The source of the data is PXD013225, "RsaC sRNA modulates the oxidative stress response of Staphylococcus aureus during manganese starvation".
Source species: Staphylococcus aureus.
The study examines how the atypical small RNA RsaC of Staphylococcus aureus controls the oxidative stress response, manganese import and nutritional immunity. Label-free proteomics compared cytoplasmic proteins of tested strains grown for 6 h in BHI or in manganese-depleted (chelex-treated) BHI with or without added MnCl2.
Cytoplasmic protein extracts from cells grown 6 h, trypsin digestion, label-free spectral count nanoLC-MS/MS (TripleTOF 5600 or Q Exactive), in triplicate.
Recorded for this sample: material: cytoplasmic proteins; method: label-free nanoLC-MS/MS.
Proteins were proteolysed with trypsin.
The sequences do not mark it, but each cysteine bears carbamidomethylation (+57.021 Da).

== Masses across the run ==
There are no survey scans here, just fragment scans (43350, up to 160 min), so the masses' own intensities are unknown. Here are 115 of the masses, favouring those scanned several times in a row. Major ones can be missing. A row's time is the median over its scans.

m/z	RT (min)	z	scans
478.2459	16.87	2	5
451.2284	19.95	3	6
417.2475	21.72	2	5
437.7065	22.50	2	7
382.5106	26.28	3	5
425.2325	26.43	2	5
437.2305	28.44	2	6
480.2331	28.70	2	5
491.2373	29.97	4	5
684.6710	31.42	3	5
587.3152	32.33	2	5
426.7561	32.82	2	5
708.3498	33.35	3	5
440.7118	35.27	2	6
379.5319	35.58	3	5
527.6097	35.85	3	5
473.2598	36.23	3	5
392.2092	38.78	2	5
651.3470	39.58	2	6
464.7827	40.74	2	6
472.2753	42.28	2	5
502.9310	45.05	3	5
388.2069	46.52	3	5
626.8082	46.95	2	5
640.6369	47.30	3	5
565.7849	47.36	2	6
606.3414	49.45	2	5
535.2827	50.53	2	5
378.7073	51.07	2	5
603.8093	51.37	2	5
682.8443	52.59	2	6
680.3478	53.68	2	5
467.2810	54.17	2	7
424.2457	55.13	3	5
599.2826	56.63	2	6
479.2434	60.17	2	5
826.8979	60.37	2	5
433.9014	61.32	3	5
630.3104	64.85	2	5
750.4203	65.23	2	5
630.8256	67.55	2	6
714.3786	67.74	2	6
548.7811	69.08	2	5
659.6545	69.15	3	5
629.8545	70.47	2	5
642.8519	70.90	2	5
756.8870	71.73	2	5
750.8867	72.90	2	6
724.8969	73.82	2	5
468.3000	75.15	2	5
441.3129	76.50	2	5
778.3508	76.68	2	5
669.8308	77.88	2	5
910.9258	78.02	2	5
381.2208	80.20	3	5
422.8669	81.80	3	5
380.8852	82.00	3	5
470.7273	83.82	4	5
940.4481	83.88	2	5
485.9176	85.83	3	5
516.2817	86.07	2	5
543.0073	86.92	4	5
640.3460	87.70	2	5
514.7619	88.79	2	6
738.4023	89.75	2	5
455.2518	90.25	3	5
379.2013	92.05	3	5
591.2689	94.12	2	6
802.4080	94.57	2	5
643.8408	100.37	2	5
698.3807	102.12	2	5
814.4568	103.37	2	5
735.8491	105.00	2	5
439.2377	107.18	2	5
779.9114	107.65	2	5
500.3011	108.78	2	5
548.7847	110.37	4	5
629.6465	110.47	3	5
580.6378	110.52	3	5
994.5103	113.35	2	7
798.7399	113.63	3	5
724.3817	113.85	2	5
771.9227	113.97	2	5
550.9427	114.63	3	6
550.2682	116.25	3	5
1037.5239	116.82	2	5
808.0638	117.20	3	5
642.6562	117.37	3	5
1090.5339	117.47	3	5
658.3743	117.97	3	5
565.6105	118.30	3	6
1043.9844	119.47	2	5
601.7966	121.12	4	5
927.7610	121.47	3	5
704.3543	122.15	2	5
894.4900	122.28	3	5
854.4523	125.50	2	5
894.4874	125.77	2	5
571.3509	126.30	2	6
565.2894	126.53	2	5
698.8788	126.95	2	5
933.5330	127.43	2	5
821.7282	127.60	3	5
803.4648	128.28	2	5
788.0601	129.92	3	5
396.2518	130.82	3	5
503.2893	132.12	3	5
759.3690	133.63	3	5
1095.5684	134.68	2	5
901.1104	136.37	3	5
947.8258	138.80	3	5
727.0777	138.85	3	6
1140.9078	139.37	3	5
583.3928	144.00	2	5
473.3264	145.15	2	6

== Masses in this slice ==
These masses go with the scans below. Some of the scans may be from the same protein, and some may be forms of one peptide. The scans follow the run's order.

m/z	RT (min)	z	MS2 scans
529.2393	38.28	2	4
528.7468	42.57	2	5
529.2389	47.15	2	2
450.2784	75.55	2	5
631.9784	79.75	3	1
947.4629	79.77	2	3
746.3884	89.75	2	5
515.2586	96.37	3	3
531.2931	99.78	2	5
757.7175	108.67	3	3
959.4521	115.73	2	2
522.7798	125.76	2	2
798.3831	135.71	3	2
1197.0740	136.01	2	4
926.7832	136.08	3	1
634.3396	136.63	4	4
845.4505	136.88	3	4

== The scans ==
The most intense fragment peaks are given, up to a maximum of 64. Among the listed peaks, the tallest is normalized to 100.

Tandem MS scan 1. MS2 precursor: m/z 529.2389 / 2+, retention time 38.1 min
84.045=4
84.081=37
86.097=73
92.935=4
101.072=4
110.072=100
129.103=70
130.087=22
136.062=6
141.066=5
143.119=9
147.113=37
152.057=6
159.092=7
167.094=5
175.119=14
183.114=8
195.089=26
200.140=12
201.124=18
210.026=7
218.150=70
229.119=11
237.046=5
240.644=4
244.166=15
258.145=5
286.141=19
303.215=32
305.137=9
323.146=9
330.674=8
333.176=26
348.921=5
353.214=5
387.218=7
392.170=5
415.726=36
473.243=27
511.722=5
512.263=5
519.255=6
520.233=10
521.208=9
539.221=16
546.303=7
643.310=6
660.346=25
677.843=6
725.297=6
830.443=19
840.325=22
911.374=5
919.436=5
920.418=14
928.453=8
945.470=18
Leading candidate: HGQSEWN[+0.9840]AK
Probability correct: 99%
Competing matches: none
Protein: 2,3-bisphosphoglycerate-dependent phosphoglycerate mutase (gpmA, P65708)
Peak assignments: 84.045 Imm-E-H2O | 84.081 Imm-K-NH3 | 101.072 Imm-Q | 110.072 Imm-H | 129.103 y_1-H2O | 130.087 y_1-NH3 | 147.113 y_1 | 159.092 Imm-W | 167.094 a_2 | 195.089 b_2 | 200.140 y_2-H2O | 201.124 y_2-NH3 | 218.150 y_2 | 305.137 b_3-H2O | 323.146 b_3 | 333.176 y_3 | 392.170 b_4-H2O | 519.255 y_4 | 520.233 precursor-H2O(2+) | 521.208 b_5-H2O | 539.221 b_5 | 725.297 b_6 | 840.325 b_7 | 911.374 b_8 | 920.418 y_8

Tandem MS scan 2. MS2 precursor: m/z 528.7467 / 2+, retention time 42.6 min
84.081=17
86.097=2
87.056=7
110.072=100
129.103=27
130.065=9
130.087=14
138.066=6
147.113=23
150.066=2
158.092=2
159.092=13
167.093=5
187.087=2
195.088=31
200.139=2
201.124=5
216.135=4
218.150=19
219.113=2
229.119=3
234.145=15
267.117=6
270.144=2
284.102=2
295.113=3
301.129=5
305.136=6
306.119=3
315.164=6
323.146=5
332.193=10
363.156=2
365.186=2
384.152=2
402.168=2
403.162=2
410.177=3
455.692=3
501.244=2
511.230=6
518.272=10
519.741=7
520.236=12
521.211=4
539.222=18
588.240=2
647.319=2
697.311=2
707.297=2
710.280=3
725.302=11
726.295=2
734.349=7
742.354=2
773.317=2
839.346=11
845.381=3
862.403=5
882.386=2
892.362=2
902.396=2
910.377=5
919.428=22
Against scan 1, the neutral mass is about 0.98 Da lighter. The peaks in common include that scan's b_2, b_3, b_5, b_6, y_1 and y_2. Shifted by that mass: that scan's b_7 to 839.346, b_8 to 910.377, y_3 to 332.193, y_4 to 518.272, y_8 to 919.428.
Leading candidate: HGQSEWNAK
Probability correct: 99%
Competing matches: none
Protein: 2,3-bisphosphoglycerate-dependent phosphoglycerate mutase (gpmA, P65708)
Peak assignments: 84.081 Imm-K-NH3 | 87.056 Imm-N | 110.072 Imm-H | 129.103 y_1-H2O | 130.087 y_1-NH3 | 147.113 y_1 | 159.092 Imm-W | 167.093 a_2 | 195.088 b_2 | 200.139 y_2-H2O | 201.124 y_2-NH3 | 218.150 y_2 | 301.129 internal WN | 305.136 b_3-H2O | 306.119 b_3-NH3 | 315.164 y_3-NH3 | 323.146 b_3 | 332.193 y_3 | 363.156 b_6(2+) | 403.162 internal SEW | 410.177 b_4 | 455.692 b_8(2+) | 501.244 y_4-NH3 | 511.230 a_5 | 518.272 y_4 | 519.741 precursor-H2O(2+) | 520.236 precursor-NH3(2+) | 521.211 b_5-H2O | 539.222 b_5 | 647.319 y_5 | 697.311 a_6 | 707.297 b_6-H2O | 725.302 b_6 | 734.349 y_6 | 839.346 b_7 | 845.381 y_7-NH3 | 862.403 y_7 | 882.386 a_8 | 892.362 b_8-H2O | 902.396 y_8-NH3 | 910.377 b_8 | 919.428 y_8

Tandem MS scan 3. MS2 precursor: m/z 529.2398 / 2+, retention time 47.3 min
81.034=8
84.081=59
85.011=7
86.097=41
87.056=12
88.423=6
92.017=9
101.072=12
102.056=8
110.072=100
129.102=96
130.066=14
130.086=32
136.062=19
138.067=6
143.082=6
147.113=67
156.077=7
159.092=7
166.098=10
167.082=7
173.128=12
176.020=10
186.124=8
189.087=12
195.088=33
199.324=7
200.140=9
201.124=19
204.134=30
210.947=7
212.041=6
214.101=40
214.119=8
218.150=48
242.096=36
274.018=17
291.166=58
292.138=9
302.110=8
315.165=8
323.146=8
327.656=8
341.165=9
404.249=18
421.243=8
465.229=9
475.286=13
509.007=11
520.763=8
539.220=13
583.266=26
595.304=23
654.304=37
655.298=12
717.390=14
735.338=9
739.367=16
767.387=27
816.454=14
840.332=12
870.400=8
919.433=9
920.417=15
The same precursor as scan 1, but 9 min later. Recurring here: that scan's b_2, b_3, b_5, b_7, y_1, y_2 and y_8.
Leading candidate: HGQSEWN[+0.9840]AK
Probability correct: 98%
Competing matches: none
Protein: 2,3-bisphosphoglycerate-dependent phosphoglycerate mutase (gpmA, P65708)
Peak assignments: 84.081 Imm-K-NH3 | 101.072 Imm-Q | 102.056 Imm-E | 110.072 Imm-H | 129.102 y_1-H2O | 130.086 y_1-NH3 | 147.113 y_1 | 159.092 Imm-W | 195.088 b_2 | 200.140 y_2-H2O | 201.124 y_2-NH3 | 218.150 y_2 | 315.165 y_3-H2O | 323.146 b_3 | 539.220 b_5 | 735.338 y_6 | 840.332 b_7 | 920.417 y_8

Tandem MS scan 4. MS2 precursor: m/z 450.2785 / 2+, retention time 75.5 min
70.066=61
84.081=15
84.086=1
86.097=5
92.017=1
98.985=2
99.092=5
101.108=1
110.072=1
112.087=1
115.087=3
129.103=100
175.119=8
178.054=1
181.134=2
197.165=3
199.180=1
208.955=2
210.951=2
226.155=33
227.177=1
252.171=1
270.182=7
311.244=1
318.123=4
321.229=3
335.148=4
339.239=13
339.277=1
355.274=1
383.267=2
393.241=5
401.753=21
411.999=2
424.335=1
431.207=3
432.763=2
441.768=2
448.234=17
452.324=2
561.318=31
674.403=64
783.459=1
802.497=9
Leading candidate: PKLILCR
Probability correct: 99%
Competing matches: none
Protein: 2,3-bisphosphoglycerate-dependent phosphoglycerate mutase (gpmA, P65708)
Peak assignments: 70.066 Imm-P | 84.081 Imm-K-NH3 | 86.097 Imm-L/I | 101.108 Imm-K | 112.087 Imm-R-NH3 | 175.119 y_1 | 199.180 internal LI-CO | 226.155 b_2 | 227.177 internal LI | 311.244 a_3 | 318.123 y_2-NH3 | 321.229 b_3-H2O | 335.148 y_2 | 339.239 b_3 | 355.274 internal KLI | 393.241 y_6-NH3(2+) | 401.753 y_6(2+) | 431.207 y_3-NH3 | 441.768 precursor-NH3(2+) | 448.234 y_3 | 452.324 b_4 | 561.318 y_4 | 674.403 y_5 | 802.497 y_6

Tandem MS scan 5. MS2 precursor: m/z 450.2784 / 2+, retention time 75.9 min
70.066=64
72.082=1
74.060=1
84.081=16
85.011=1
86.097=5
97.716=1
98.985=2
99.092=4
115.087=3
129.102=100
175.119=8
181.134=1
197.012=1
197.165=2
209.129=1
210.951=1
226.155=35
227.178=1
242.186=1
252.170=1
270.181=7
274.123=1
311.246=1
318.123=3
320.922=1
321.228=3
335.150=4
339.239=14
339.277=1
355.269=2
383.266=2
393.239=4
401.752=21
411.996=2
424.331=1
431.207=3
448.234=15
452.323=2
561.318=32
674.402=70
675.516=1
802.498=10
The same precursor as scan 4 and at about the same time. The peaks in common include scan 4's b_4, y_1, y_2, y_3, y_4, y_5, y_6 and y_6(2+).
Leading candidate: PKLILCR
Probability correct: 99%
Competing matches: none
Protein: 2,3-bisphosphoglycerate-dependent phosphoglycerate mutase (gpmA, P65708)
Peak assignments: 70.066 Imm-P | 84.081 Imm-K-NH3 | 86.097 Imm-L/I | 175.119 y_1 | 209.129 b_2-NH3 | 226.155 b_2 | 227.178 internal LI | 242.186 internal KL | 274.123 internal LC | 311.246 a_3 | 318.123 y_2-NH3 | 321.228 b_3-H2O | 335.150 y_2 | 339.239 b_3 | 355.269 internal KLI | 393.239 y_6-NH3(2+) | 401.752 y_6(2+) | 424.331 a_4 | 431.207 y_3-NH3 | 448.234 y_3 | 452.323 b_4 | 561.318 y_4 | 674.402 y_5 | 802.498 y_6

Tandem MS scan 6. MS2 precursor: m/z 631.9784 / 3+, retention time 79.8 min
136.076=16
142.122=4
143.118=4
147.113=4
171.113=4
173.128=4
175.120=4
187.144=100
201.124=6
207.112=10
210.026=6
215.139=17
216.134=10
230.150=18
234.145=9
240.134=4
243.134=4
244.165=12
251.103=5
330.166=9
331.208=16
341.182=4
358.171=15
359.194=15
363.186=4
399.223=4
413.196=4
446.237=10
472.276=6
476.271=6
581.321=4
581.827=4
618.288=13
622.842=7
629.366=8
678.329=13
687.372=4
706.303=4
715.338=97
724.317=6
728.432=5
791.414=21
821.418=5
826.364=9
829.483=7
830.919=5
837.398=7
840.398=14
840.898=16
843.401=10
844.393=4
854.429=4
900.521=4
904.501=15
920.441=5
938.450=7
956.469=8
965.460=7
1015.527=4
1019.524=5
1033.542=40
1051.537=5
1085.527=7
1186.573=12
Leading candidate: TIDYSKTEIQPGDDVGR
Probability correct: 99%
Competing matches: none
Protein: tRNA uridine 5-carboxymethylaminomethyl modification enzyme MnmG (mnmG, P64229)
Peak assignments: 136.076 Imm-Y | 175.120 y_1 | 187.144 a_2 | 215.139 b_2 | 216.134 internal SK | 230.150 internal KT | 243.134 internal EI | 251.103 internal YS | 330.166 b_3 | 331.208 y_3 | 341.182 internal KTE-H2O | 358.171 y_7(2+) | 359.194 internal KTE | 413.196 y_8-H2O(2+) | 446.237 y_4 | 472.276 internal KTEI | 618.288 y_6 | 715.338 y_7 | 826.364 y_8-NH3 | 840.398 y_15(2+) | 840.898 y_15(2+) 13C | 843.401 y_8 | 920.441 b_8-H2O | 938.450 b_8 | 956.469 y_9 | 1051.537 b_9 | 1085.527 y_10 | 1186.573 y_11
Likely interfering peptide: YADECKDIATVEQKPK, charge 3, m/z 632.31; its peaks: 147.113 y_1 | 244.165 y_2 | 629.366 y_5 | 728.432 y_6 | 829.483 y_7 | 900.521 y_8

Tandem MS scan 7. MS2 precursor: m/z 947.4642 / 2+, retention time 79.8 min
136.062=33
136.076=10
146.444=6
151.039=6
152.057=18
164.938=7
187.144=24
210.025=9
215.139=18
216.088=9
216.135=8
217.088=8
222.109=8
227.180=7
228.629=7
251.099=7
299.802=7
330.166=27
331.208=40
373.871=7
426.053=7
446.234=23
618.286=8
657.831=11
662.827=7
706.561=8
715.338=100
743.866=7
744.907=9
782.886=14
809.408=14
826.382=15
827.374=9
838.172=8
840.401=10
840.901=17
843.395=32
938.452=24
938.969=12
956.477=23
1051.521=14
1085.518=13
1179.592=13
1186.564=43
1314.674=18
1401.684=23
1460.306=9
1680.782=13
The same neutral mass as scan 6, in a different charge state and at about the same time. The peaks in common include scan 6's y_4, y_6, y_7, y_8, y_9, y_10, y_11 and y_15(2+).
Leading candidate: TIDYSKTEIQPGDDVGR
Probability correct: 99%
Competing matches: none
Protein: tRNA uridine 5-carboxymethylaminomethyl modification enzyme MnmG (mnmG, P64229)
Peak assignments: 136.076 Imm-Y | 187.144 a_2 | 215.139 b_2 | 216.135 internal SK | 330.166 b_3 | 331.208 y_3 | 446.234 y_4 | 618.286 y_6 | 657.831 y_12(2+) | 715.338 y_7 | 782.886 y_14(2+) | 809.408 b_7 | 826.382 y_8-NH3 | 840.401 y_15(2+) | 840.901 y_15(2+) 13C | 843.395 y_8 | 938.452 b_8 | 938.969 precursor-NH3(2+) | 956.477 y_9 | 1051.521 b_9 | 1085.518 y_10 | 1179.592 b_10 | 1186.564 y_11 | 1314.674 y_12 | 1401.684 y_13

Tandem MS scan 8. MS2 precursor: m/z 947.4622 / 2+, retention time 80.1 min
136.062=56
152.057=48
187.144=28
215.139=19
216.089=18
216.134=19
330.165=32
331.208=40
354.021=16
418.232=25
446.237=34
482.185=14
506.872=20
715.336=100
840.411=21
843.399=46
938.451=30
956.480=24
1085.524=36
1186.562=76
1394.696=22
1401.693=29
The same neutral mass as scan 6, at another charge and at about the same time. Shared peaks include scan 6's y_3, y_4, y_7, y_8, y_9, y_10, y_11 and y_15(2+).
Leading candidate: TIDYSKTEIQPGDDVGR
Probability correct: 99%
Competing matches: none
Protein: tRNA uridine 5-carboxymethylaminomethyl modification enzyme MnmG (mnmG, P64229)
Peak assignments: 187.144 a_2 | 215.139 b_2 | 216.134 internal SK | 330.165 b_3 | 331.208 y_3 | 446.237 y_4 | 715.336 y_7 | 840.411 y_15(2+) | 843.399 y_8 | 938.451 b_8 | 956.480 y_9 | 1085.524 y_10 | 1186.562 y_11 | 1401.693 y_13

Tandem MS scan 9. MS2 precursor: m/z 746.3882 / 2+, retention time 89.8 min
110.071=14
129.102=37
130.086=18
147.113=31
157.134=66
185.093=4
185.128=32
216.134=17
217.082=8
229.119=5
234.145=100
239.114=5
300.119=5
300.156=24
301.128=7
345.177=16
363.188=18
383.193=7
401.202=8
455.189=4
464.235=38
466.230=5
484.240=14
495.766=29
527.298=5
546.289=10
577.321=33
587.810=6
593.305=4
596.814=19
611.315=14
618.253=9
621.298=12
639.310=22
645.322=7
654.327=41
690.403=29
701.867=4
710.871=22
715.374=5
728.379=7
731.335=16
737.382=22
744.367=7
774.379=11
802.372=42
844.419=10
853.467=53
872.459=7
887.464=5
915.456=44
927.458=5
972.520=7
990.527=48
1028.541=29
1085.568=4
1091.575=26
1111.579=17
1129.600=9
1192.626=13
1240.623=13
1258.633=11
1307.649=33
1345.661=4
Leading candidate: ALDTTHYILTESK
Probability correct: 99%
Competing matches: none
Protein: 2,3-bisphosphoglycerate-dependent phosphoglycerate mutase (gpmA, P65708)
Peak assignments: 110.071 Imm-H | 129.102 y_1-H2O | 130.086 y_1-NH3 | 147.113 y_1 | 157.134 a_2 | 185.128 b_2 | 216.134 y_2-H2O | 217.082 internal DT | 229.119 internal LD | 234.145 y_2 | 239.114 internal TH | 300.156 b_3 | 301.128 internal HY | 345.177 y_3-H2O | 363.188 y_3 | 383.193 b_4-H2O | 401.202 b_4 | 455.189 internal DTTH | 464.235 y_4 | 484.240 b_5-H2O | 495.766 y_8(2+) | 527.298 internal HYIL | 546.289 y_9(2+) | 577.321 y_5 | 587.810 y_10-H2O(2+) | 596.814 y_10(2+) | 611.315 a_6 | 621.298 b_6-H2O | 639.310 b_6 | 645.322 y_11-H2O(2+) | 654.327 y_11(2+) | 690.403 y_6 | 701.867 y_12-H2O(2+) | 710.871 y_12(2+) | 737.382 precursor-H2O(2+) | 774.379 a_7 | 802.372 b_7 | 853.467 y_7 | 887.464 a_8 | 915.456 b_8 | 972.520 y_8-H2O | 990.527 y_8 | 1028.541 b_9 | 1091.575 y_9 | 1111.579 b_10-H2O | 1192.626 y_10 | 1240.623 b_11-H2O | 1258.633 b_11 | 1307.649 y_11 | 1345.661 b_12

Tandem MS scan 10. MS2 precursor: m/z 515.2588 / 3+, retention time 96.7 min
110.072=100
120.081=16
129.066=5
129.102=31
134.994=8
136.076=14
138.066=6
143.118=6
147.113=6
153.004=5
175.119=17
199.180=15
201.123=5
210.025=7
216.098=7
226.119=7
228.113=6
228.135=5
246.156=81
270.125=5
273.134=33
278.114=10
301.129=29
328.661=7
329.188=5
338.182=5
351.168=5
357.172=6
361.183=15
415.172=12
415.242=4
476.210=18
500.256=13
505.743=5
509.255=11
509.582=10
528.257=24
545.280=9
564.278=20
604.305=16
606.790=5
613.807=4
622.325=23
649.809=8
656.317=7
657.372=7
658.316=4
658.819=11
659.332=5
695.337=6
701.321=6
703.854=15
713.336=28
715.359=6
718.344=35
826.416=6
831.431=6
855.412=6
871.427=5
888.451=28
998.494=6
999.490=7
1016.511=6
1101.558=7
Leading candidate: HYGGLQGLNKDDAR
Probability correct: 99%
Competing matches: none
Protein: 2,3-bisphosphoglycerate-dependent phosphoglycerate mutase (gpmA, P65708)
Peak assignments: 110.072 Imm-H | 136.076 Imm-Y | 175.119 y_1 | 228.135 internal LN | 246.156 y_2 | 273.134 a_2 | 278.114 internal YGG | 301.129 b_2 | 328.661 b_6(2+) | 351.168 y_6-NH3(2+) | 357.172 b_7(2+) | 361.183 y_3 | 415.172 b_4 | 476.210 y_4 | 509.255 precursor-H2O(3+) | 509.582 precursor-NH3(3+) | 528.257 b_5 | 604.305 y_5 | 613.807 y_12-NH3(2+) | 622.325 y_12(2+) | 649.809 b_12(2+) | 656.317 b_6 | 701.321 y_6-NH3 | 703.854 y_13(2+) | 713.336 b_7 | 718.344 y_6 | 826.416 b_8 | 831.431 y_7 | 871.427 y_8-NH3 | 888.451 y_8 | 998.494 y_9-H2O | 999.490 y_9-NH3 | 1016.511 y_9

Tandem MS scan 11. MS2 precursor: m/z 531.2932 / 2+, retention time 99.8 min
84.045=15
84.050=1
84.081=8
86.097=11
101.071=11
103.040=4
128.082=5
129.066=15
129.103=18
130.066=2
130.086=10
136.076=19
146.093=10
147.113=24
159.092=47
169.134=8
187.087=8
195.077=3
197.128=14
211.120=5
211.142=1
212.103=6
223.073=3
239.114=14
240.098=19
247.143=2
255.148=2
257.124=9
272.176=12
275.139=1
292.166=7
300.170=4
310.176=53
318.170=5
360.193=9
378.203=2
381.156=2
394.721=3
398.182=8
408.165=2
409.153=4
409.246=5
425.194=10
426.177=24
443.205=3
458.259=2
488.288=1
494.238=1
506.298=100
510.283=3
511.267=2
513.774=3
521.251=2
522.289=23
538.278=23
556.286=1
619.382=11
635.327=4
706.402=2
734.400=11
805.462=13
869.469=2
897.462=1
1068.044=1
Leading candidate: QQWIPVYK
Probability correct: 99%
Competing matches: none
Protein: 2,3-bisphosphoglycerate-dependent phosphoglycerate mutase (gpmA, P65708)
Peak assignments: 84.045 Imm-Q-NH3 | 84.081 Imm-K-NH3 | 86.097 Imm-L/I | 101.071 a_1 | 129.103 y_1-H2O | 130.086 y_1-NH3 | 136.076 Imm-Y | 147.113 y_1 | 159.092 Imm-W | 169.134 internal PV-CO | 197.128 internal PV | 211.142 internal IP | 239.114 b_2-H2O | 240.098 b_2-NH3 | 257.124 b_2 | 272.176 internal WI-CO | 292.166 y_2-H2O | 300.170 internal WI | 310.176 y_2 | 360.193 internal PVY | 394.721 y_6-NH3(2+) | 409.246 y_3 | 425.194 b_3-H2O | 426.177 b_3-NH3 | 443.205 b_3 | 488.288 y_4-H2O | 506.298 y_4 | 522.289 precursor-H2O(2+) | 538.278 b_4-H2O | 556.286 b_4 | 619.382 y_5 | 635.327 b_5-H2O | 734.400 b_6-H2O | 805.462 y_6 | 897.462 b_7-H2O

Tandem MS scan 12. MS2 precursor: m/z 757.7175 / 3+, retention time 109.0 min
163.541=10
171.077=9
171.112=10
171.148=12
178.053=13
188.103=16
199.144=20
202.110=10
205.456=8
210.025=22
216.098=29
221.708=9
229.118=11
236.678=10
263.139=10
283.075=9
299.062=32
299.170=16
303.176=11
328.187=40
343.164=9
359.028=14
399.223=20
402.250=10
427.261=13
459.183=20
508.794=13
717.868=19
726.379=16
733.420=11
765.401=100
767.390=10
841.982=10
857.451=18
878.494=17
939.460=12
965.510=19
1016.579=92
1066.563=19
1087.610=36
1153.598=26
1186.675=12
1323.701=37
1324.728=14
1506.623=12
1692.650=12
Leading candidate: NTNEVYVQGLSTSLPEHVQR
Probability correct: 99%
Competing matches: none
Protein: tRNA uridine 5-carboxymethylaminomethyl modification enzyme MnmG (mnmG, P64229)
Peak assignments: 171.112 internal GL | 188.103 a_2 | 216.098 b_2 | 229.118 internal EV | 263.139 internal VY | 299.170 internal QGL | 303.176 y_2 | 343.164 internal NEV | 399.223 internal TSLP | 402.250 y_3 | 459.183 b_4 | 717.868 y_13-NH3(2+) | 726.379 y_13(2+) | 765.401 y_6 | 857.451 y_15(2+) | 878.494 y_7 | 965.510 y_8 | 1066.563 y_9 | 1153.598 y_10 | 1323.701 y_12

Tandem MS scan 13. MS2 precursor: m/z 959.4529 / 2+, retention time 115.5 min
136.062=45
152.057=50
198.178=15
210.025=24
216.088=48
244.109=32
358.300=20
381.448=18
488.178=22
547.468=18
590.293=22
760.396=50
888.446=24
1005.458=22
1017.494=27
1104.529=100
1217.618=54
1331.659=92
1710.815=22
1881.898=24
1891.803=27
Leading candidate: GWEDVNLSEQGINEATR
Probability correct: 99%
Competing matches: none
Protein: 2,3-bisphosphoglycerate-dependent phosphoglycerate mutase (gpmA, P65708)
Peak assignments: 244.109 b_2 | 488.178 b_4 | 590.293 y_5 | 760.396 y_7 | 1017.494 y_9 | 1104.529 y_10 | 1217.618 y_11 | 1331.659 y_12

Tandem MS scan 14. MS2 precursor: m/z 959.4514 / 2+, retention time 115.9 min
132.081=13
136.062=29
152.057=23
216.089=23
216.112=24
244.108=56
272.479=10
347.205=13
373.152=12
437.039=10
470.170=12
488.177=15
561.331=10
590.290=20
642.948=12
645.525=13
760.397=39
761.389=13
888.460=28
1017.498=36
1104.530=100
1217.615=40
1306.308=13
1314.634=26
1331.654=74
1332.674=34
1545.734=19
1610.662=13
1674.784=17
The same precursor as scan 13 and at about the same time. Recurring here: scan 13's b_2, b_4, y_5, y_7, y_9, y_10, y_11 and y_12.
Leading candidate: GWEDVNLSEQGINEATR
Probability correct: 99%
Competing matches: none
Protein: 2,3-bisphosphoglycerate-dependent phosphoglycerate mutase (gpmA, P65708)
Peak assignments: 216.112 a_2 | 244.108 b_2 | 347.205 y_3 | 373.152 b_3 | 470.170 b_4-H2O | 488.177 b_4 | 590.290 y_5 | 760.397 y_7 | 888.460 y_8 | 1017.498 y_9 | 1104.530 y_10 | 1217.615 y_11 | 1314.634 y_12-NH3 | 1331.654 y_12 | 1545.734 y_14 | 1674.784 y_15

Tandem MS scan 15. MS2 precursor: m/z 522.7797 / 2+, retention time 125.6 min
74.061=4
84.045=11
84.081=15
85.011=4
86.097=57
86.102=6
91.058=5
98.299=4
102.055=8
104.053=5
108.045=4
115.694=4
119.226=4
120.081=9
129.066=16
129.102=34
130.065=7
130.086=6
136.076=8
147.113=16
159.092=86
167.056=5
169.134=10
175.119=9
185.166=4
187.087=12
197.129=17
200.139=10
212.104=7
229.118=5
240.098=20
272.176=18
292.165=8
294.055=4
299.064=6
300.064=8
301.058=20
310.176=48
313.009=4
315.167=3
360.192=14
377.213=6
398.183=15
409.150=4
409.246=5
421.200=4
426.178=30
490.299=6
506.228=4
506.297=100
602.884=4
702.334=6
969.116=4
Compared with scan 11, the neutral mass is about 17.03 Da lighter. Recurring here: scan 11's y_1, y_2, y_3 and y_4. Moved by the same mass: scan 11's b_2 to 240.098, b_3 to 426.178.
Leading candidate: [-17.0265]-QQWIPVYK
Probability correct: 99%
Competing matches: none
Protein: 2,3-bisphosphoglycerate-dependent phosphoglycerate mutase (gpmA, P65708)
Peak assignments: 84.045 a_1 | 84.081 Imm-K-NH3 | 86.097 Imm-L/I | 129.102 y_1-H2O | 130.086 y_1-NH3 | 136.076 Imm-Y | 147.113 y_1 | 159.092 Imm-W | 169.134 internal PV-CO | 197.129 internal PV | 212.104 a_2 | 240.098 b_2 | 292.165 y_2-H2O | 310.176 y_2 | 360.192 internal PVY | 398.183 a_3 | 409.150 b_3-NH3 | 409.246 y_3 | 426.178 b_3 | 506.297 y_4

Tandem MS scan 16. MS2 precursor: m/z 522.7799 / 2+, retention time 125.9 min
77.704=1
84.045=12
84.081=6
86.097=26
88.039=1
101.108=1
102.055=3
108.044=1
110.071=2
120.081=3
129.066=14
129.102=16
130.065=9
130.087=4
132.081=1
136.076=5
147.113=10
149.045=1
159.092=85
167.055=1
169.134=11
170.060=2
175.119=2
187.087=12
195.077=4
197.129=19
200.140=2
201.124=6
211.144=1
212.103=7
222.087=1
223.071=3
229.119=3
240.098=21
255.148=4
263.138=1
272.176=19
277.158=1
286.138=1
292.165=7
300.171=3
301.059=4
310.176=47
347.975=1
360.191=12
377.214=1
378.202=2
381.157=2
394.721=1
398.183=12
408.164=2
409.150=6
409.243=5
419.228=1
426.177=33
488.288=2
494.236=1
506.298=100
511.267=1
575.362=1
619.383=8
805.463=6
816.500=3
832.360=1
The same precursor as scan 15 and at about the same time. Shared peaks include that scan's b_2, b_3, y_1, y_2, y_3 and y_4.
Leading candidate: [-17.0265]-QQWIPVYK
Probability correct: 99%
Competing matches: none
Protein: 2,3-bisphosphoglycerate-dependent phosphoglycerate mutase (gpmA, P65708)
Peak assignments: 84.045 a_1 | 84.081 Imm-K-NH3 | 86.097 Imm-L/I | 101.108 Imm-K | 129.102 y_1-H2O | 130.087 y_1-NH3 | 136.076 Imm-Y | 147.113 y_1 | 159.092 Imm-W | 169.134 internal PV-CO | 197.129 internal PV | 211.144 internal IP | 212.103 a_2 | 222.087 b_2-H2O | 223.071 b_2-NH3 | 240.098 b_2 | 263.138 internal VY | 272.176 internal WI-CO | 292.165 y_2-H2O | 300.171 internal WI | 310.176 y_2 | 360.191 internal PVY | 394.721 y_6-NH3(2+) | 398.183 a_3 | 408.164 b_3-H2O | 409.150 b_3-NH3 | 409.243 y_3 | 426.177 b_3 | 488.288 y_4-H2O | 506.298 y_4 | 619.383 y_5 | 805.463 y_6

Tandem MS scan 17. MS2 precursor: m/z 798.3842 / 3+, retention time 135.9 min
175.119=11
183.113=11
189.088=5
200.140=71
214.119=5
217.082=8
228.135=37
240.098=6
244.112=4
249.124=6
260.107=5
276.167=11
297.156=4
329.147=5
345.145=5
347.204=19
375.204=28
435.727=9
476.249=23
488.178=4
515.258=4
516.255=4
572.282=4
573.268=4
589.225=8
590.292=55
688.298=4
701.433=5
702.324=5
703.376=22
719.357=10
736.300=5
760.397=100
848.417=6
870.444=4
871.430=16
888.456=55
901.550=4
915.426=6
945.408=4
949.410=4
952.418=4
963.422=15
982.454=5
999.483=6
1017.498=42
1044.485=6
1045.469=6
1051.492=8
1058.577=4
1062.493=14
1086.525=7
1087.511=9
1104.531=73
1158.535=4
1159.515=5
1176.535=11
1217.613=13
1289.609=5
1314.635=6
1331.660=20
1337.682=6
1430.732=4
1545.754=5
Relative to scan 13, this peptide measures about 475.24 Da heavier. Shared peaks include that scan's y_5, y_7, y_9, y_10, y_11 and y_12. Moved by the same mass: scan 13's b_2 to 719.357 (b_6 here), b_4 to 963.422 (b_8 here).
Leading candidate: NLFTGWEDVNLSEQGINEATR
Probability correct: 99%
Competing matches: none
Protein: 2,3-bisphosphoglycerate-dependent phosphoglycerate mutase (gpmA, P65708)
Peak assignments: 175.119 y_1 | 189.088 internal SE-CO | 200.140 a_2 | 214.119 internal VN | 217.082 internal SE | 228.135 b_2 | 249.124 internal FT | 276.167 y_2 | 329.147 internal DVN | 347.204 y_3 | 375.204 b_3 | 435.727 y_8-H2O(2+) | 476.249 b_4 | 488.178 internal GWED | 515.258 b_5-H2O | 572.282 y_5-H2O | 573.268 y_5-NH3 | 590.292 y_5 | 702.324 b_6-NH3 | 703.376 y_6 | 719.357 b_6 | 760.397 y_7 | 870.444 y_8-H2O | 871.430 y_8-NH3 | 888.456 y_8 | 945.408 b_8-H2O | 963.422 b_8 | 999.483 y_9-H2O | 1017.498 y_9 | 1044.485 b_9-H2O | 1045.469 b_9-NH3 | 1062.493 b_9 | 1086.525 y_10-H2O | 1087.511 y_10-NH3 | 1104.531 y_10 | 1159.515 b_10-NH3 | 1176.535 b_10 | 1217.613 y_11 | 1289.609 b_11 | 1314.635 y_12-NH3 | 1331.660 y_12 | 1430.732 y_13 | 1545.754 y_14

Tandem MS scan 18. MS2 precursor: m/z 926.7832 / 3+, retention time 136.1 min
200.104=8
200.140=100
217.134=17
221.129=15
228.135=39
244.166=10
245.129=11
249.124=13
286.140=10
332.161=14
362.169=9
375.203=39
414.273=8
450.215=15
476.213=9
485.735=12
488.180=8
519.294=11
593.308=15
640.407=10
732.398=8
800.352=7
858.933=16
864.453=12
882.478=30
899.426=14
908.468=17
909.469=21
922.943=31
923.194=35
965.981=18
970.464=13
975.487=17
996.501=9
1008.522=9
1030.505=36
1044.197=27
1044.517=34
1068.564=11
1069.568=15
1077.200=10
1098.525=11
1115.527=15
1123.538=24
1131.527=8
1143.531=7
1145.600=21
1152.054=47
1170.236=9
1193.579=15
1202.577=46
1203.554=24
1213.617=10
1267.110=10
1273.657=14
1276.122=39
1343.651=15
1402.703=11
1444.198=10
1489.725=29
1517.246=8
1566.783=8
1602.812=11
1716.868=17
Relative to scan 17, this peptide measures about 385.20 Da heavier. The peaks in common include that scan's b_2 and b_3. Moved by the same mass: that scan's y_3 to 732.398 (y_7 here), y_5 to 975.487 (y_9 here), y_7 to 1145.600 (y_11 here), y_8 to 1273.657 (y_12 here), y_9 to 1402.703 (y_13 here).
Leading candidate: NLFTGWEDVNLSEQGINEATRAGEK
Probability correct: 99%
Competing matches: none
Protein: 2,3-bisphosphoglycerate-dependent phosphoglycerate mutase (gpmA, P65708)
Peak assignments: 200.140 a_2 | 221.129 internal FT-CO | 228.135 b_2 | 249.124 internal FT | 375.203 b_3 | 488.180 internal GWED | 732.398 y_7 | 858.933 y_16(2+) | 908.468 y_17(2+) | 965.981 y_18(2+) | 975.487 y_9 | 1030.505 y_19(2+) | 1123.538 y_20(2+) | 1143.531 y_21-NH3(2+) | 1145.600 y_11 | 1152.054 y_21(2+) | 1193.579 y_22-H2O(2+) | 1202.577 y_22(2+) | 1267.110 y_23-H2O(2+) | 1273.657 y_12 | 1276.122 y_23(2+) | 1402.703 y_13 | 1489.725 y_14 | 1602.812 y_15 | 1716.868 y_16

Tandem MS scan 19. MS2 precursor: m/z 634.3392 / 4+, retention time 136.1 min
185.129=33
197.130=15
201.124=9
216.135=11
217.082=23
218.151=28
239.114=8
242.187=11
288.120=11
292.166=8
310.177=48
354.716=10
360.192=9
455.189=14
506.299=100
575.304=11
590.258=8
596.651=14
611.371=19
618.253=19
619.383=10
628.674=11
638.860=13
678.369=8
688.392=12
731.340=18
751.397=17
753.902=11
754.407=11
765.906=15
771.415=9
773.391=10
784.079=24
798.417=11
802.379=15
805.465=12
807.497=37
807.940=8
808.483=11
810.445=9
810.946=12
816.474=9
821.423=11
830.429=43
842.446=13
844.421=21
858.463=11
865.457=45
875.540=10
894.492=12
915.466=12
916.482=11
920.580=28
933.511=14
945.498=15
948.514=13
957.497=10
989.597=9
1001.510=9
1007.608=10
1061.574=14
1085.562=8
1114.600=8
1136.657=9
Against scan 9, the neutral mass is about 1042.57 Da heavier. Recurring here: that scan's b_2, b_7 and b_8.
Leading candidate: ALDTTHYILTESKQQWIPVYK
Probability correct: 99%
Competing matches: none
Protein: 2,3-bisphosphoglycerate-dependent phosphoglycerate mutase (gpmA, P65708)
Peak assignments: 185.129 b_2 | 292.166 y_2-H2O | 310.177 y_2 | 360.192 internal PVY | 455.189 internal DTTH | 506.299 y_4 | 619.383 y_5 | 638.860 y_10(2+) | 678.369 y_16(3+) | 753.902 y_12(2+) | 754.407 y_12(2+) 13C | 784.079 y_19(3+) | 802.379 b_7 | 805.465 y_6 | 810.445 y_13(2+) | 810.946 y_13(2+) 13C | 858.463 y_14-NH3(2+) | 865.457 b_15(2+) | 915.466 b_8 | 916.482 y_7-NH3 | 933.511 y_7 | 948.514 y_15(2+) | 1061.574 y_8

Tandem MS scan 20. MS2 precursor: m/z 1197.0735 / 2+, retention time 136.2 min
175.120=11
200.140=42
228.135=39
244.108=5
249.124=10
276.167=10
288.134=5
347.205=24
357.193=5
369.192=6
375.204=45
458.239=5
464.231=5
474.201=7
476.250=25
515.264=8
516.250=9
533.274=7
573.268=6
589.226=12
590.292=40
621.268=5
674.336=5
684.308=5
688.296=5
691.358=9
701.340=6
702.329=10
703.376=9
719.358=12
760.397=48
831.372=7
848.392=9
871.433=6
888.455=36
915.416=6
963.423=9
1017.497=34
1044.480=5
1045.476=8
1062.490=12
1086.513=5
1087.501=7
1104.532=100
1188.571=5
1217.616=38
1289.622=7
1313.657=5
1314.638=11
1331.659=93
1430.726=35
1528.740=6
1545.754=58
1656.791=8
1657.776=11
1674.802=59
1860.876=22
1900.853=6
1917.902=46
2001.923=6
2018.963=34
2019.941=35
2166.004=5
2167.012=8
Same neutral mass as scan 17, in a different charge state and at about the same time. The peaks in common include scan 17's y_7, y_8, y_9, y_10, y_11, y_12, y_13 and y_14.
Leading candidate: NLFTGWEDVNLSEQGINEATR
Probability correct: 99%
Competing matches: none
Protein: 2,3-bisphosphoglycerate-dependent phosphoglycerate mutase (gpmA, P65708)
Peak assignments: 175.120 y_1 | 200.140 a_2 | 228.135 b_2 | 244.108 internal GW | 249.124 internal FT | 276.167 y_2 | 347.205 y_3 | 357.193 b_3-H2O | 375.204 b_3 | 458.239 b_4-H2O | 474.201 internal TGWE | 476.250 b_4 | 515.264 b_5-H2O | 516.250 b_5-NH3 | 533.274 b_5 | 573.268 y_5-NH3 | 590.292 y_5 | 691.358 a_6 | 701.340 b_6-H2O | 702.329 b_6-NH3 | 703.376 y_6 | 719.358 b_6 | 760.397 y_7 | 831.372 b_7-NH3 | 848.392 b_7 | 871.433 y_8-NH3 | 888.455 y_8 | 963.423 b_8 | 1017.497 y_9 | 1044.480 b_9-H2O | 1062.490 b_9 | 1086.513 y_10-H2O | 1087.501 y_10-NH3 | 1104.532 y_10 | 1188.571 precursor-NH3(2+) | 1217.616 y_11 | 1289.622 b_11 | 1313.657 y_12-H2O | 1314.638 y_12-NH3 | 1331.659 y_12 | 1430.726 y_13 | 1528.740 y_14-NH3 | 1545.754 y_14 | 1656.791 y_15-H2O | 1657.776 y_15-NH3 | 1674.802 y_15 | 1860.876 y_16 | 1917.902 b_17 | 2001.923 y_18-NH3 | 2018.963 y_18 | 2166.004 y_19 | 2167.012 y_19 13C

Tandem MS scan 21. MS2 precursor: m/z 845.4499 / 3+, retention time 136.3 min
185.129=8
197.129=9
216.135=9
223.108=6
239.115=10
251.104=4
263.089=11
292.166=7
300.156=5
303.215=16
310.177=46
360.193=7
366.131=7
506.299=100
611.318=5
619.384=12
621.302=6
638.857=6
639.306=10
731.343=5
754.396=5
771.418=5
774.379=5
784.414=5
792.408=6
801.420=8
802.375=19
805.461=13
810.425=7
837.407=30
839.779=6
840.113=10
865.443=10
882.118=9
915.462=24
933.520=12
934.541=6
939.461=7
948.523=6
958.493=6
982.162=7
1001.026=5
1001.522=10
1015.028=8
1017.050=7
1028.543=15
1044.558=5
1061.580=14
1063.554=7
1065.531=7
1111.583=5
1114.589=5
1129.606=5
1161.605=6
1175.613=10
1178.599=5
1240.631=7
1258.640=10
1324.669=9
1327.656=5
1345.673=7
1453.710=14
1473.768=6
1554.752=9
The same neutral mass as scan 19, in a different charge state and at about the same time. The peaks in common include scan 19's y_2, y_4, y_5, y_6, y_7, y_8, y_10(2+) and y_15(2+).
Leading candidate: ALDTTHYILTESKQQWIPVYK
Probability correct: 99%
Competing matches: none
Protein: 2,3-bisphosphoglycerate-dependent phosphoglycerate mutase (gpmA, P65708)
Peak assignments: 185.129 b_2 | 197.129 internal PV | 216.135 internal SK | 239.115 internal TH | 292.166 y_2-H2O | 300.156 b_3 | 310.177 y_2 | 360.193 internal PVY | 506.299 y_4 | 611.318 a_6 | 619.384 y_5 | 621.302 b_6-H2O | 638.857 y_10(2+) | 639.306 b_6 | 774.379 a_7 | 792.408 b_14-H2O(2+) | 801.420 b_14(2+) | 802.375 b_7 | 805.461 y_6 | 839.779 precursor-NH3(3+) | 840.113 precursor-NH3(3+) 13C | 865.443 b_15(2+) | 915.462 b_8 | 933.520 y_7 | 948.523 y_15(2+) | 958.493 b_16(2+) | 1015.028 b_17(2+) | 1017.050 y_16(2+) | 1028.543 b_9 | 1044.558 y_8-NH3 | 1061.580 y_8 | 1063.554 b_18(2+) | 1111.583 b_10-H2O | 1129.606 b_10 | 1175.613 y_19(2+) | 1240.631 b_11-H2O | 1258.640 b_11 | 1327.656 b_12-H2O | 1345.673 b_12 | 1473.768 b_13

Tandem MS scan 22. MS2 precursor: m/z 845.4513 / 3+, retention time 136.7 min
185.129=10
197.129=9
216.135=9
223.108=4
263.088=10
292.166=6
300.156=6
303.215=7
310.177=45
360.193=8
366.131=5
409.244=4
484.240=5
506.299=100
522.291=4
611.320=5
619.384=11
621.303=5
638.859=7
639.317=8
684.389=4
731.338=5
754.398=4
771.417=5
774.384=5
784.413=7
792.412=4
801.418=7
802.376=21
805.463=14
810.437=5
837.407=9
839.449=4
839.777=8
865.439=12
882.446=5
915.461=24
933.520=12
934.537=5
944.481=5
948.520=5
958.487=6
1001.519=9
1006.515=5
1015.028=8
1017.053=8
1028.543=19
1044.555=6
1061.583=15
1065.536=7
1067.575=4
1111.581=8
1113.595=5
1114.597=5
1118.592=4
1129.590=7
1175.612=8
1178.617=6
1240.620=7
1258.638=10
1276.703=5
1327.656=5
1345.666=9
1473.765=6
Same precursor as scan 21 and at about the same time. Shared peaks include that scan's y_5, y_6, y_7, y_8, y_10(2+), y_15(2+), y_16(2+) and y_19(2+).
Leading candidate: ALDTTHYILTESKQQWIPVYK
Probability correct: 99%
Competing matches: none
Protein: 2,3-bisphosphoglycerate-dependent phosphoglycerate mutase (gpmA, P65708)
Peak assignments: 185.129 b_2 | 197.129 internal PV | 216.135 internal SK | 292.166 y_2-H2O | 300.156 b_3 | 310.177 y_2 | 360.193 internal PVY | 409.244 y_3 | 484.240 b_5-H2O | 506.299 y_4 | 611.320 a_6 | 619.384 y_5 | 621.303 b_6-H2O | 638.859 y_10(2+) | 639.317 b_6 | 774.384 a_7 | 792.412 b_14-H2O(2+) | 801.418 b_14(2+) | 802.376 b_7 | 805.463 y_6 | 810.437 y_13(2+) | 839.449 precursor-H2O(3+) | 839.777 precursor-NH3(3+) | 865.439 b_15(2+) | 915.461 b_8 | 933.520 y_7 | 948.520 y_15(2+) | 958.487 b_16(2+) | 1006.515 b_17-NH3(2+) | 1015.028 b_17(2+) | 1017.053 y_16(2+) | 1028.543 b_9 | 1044.555 y_8-NH3 | 1061.583 y_8 | 1067.575 y_17(2+) | 1111.581 b_10-H2O | 1129.590 b_10 | 1175.612 y_19(2+) | 1240.620 b_11-H2O | 1258.638 b_11 | 1276.703 y_10 | 1327.656 b_12-H2O | 1345.666 b_12 | 1473.765 b_13

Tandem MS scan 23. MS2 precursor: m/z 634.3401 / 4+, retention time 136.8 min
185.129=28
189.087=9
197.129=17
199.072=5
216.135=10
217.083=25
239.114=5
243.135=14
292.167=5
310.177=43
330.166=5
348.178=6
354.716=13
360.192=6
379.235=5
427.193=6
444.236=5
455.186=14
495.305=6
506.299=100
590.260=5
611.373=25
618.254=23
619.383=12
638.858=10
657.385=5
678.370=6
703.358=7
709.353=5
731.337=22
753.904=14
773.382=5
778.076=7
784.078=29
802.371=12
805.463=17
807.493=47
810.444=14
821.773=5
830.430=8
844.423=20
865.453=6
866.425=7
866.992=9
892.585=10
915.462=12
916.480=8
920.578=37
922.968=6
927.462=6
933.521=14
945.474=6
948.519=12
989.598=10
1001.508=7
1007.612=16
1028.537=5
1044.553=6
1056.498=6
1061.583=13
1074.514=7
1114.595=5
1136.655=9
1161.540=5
Same neutral mass as scan 22, in a different charge state and at about the same time. Shared peaks include scan 22's y_4, y_5, y_6, y_7, y_8, y_10(2+), y_13(2+) and y_15(2+).
Leading candidate: ALDTTHYILTESKQQWIPVYK
Probability correct: 99%
Competing matches: none
Protein: 2,3-bisphosphoglycerate-dependent phosphoglycerate mutase (gpmA, P65708)
Peak assignments: 185.129 b_2 | 189.087 internal DT-CO | 197.129 internal PV | 199.072 internal DT-H2O | 216.135 internal SK | 217.083 internal DT | 239.114 internal TH | 292.167 y_2-H2O | 310.177 y_2 | 330.166 internal LDT | 360.192 internal PVY | 506.299 y_4 | 619.383 y_5 | 638.858 y_10(2+) | 678.370 y_16(3+) | 753.904 y_12(2+) | 784.078 y_19(3+) | 802.371 b_7 | 805.463 y_6 | 810.444 y_13(2+) | 821.773 y_20(3+) | 866.992 y_14(2+) | 915.462 b_8 | 933.521 y_7 | 948.519 y_15(2+) | 1028.537 b_9 | 1044.553 y_8-NH3 | 1061.583 y_8

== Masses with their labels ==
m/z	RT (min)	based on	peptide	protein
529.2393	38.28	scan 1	HGQSEWN[+0.9840]AK	gpmA
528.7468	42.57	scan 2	HGQSEWNAK	gpmA
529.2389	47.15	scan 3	HGQSEWN[+0.9840]AK	gpmA
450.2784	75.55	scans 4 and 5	PKLILCR	gpmA
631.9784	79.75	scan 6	TIDYSKTEIQPGDDVGR	mnmG
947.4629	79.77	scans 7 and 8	TIDYSKTEIQPGDDVGR	mnmG
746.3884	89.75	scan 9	ALDTTHYILTESK	gpmA
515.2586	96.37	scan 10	HYGGLQGLNKDDAR	gpmA
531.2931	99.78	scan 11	QQWIPVYK	gpmA
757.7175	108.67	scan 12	NTNEVYVQGLSTSLPEHVQR	mnmG
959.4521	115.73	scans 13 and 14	GWEDVNLSEQGINEATR	gpmA
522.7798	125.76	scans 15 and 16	[-17.0265]-QQWIPVYK	gpmA
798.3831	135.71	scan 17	NLFTGWEDVNLSEQGINEATR	gpmA
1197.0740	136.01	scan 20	NLFTGWEDVNLSEQGINEATR	gpmA
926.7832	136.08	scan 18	NLFTGWEDVNLSEQGINEATRAGEK	gpmA
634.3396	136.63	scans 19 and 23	ALDTTHYILTESKQQWIPVYK	gpmA
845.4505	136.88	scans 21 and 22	ALDTTHYILTESKQQWIPVYK	gpmA

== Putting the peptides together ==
- Scans 1, 2, 3, 4, 5, 9, 10, 11, 13, 14, 15, 16, 17, 18, 19, 20, 21, 22 and 23: 9 peptides of 2,3-bisphosphoglycerate-dependent phosphoglycerate mutase (gpmA, P65708). These scans cover residues 2-42, 61-81 and 89-102 of its 228 residues.
- Scans 6, 7, 8 and 12: 2 peptides of tRNA uridine 5-carboxymethylaminomethyl modification enzyme MnmG (mnmG, P64229). These scans cover residues 207-223 and 300-319 of its 625 residues.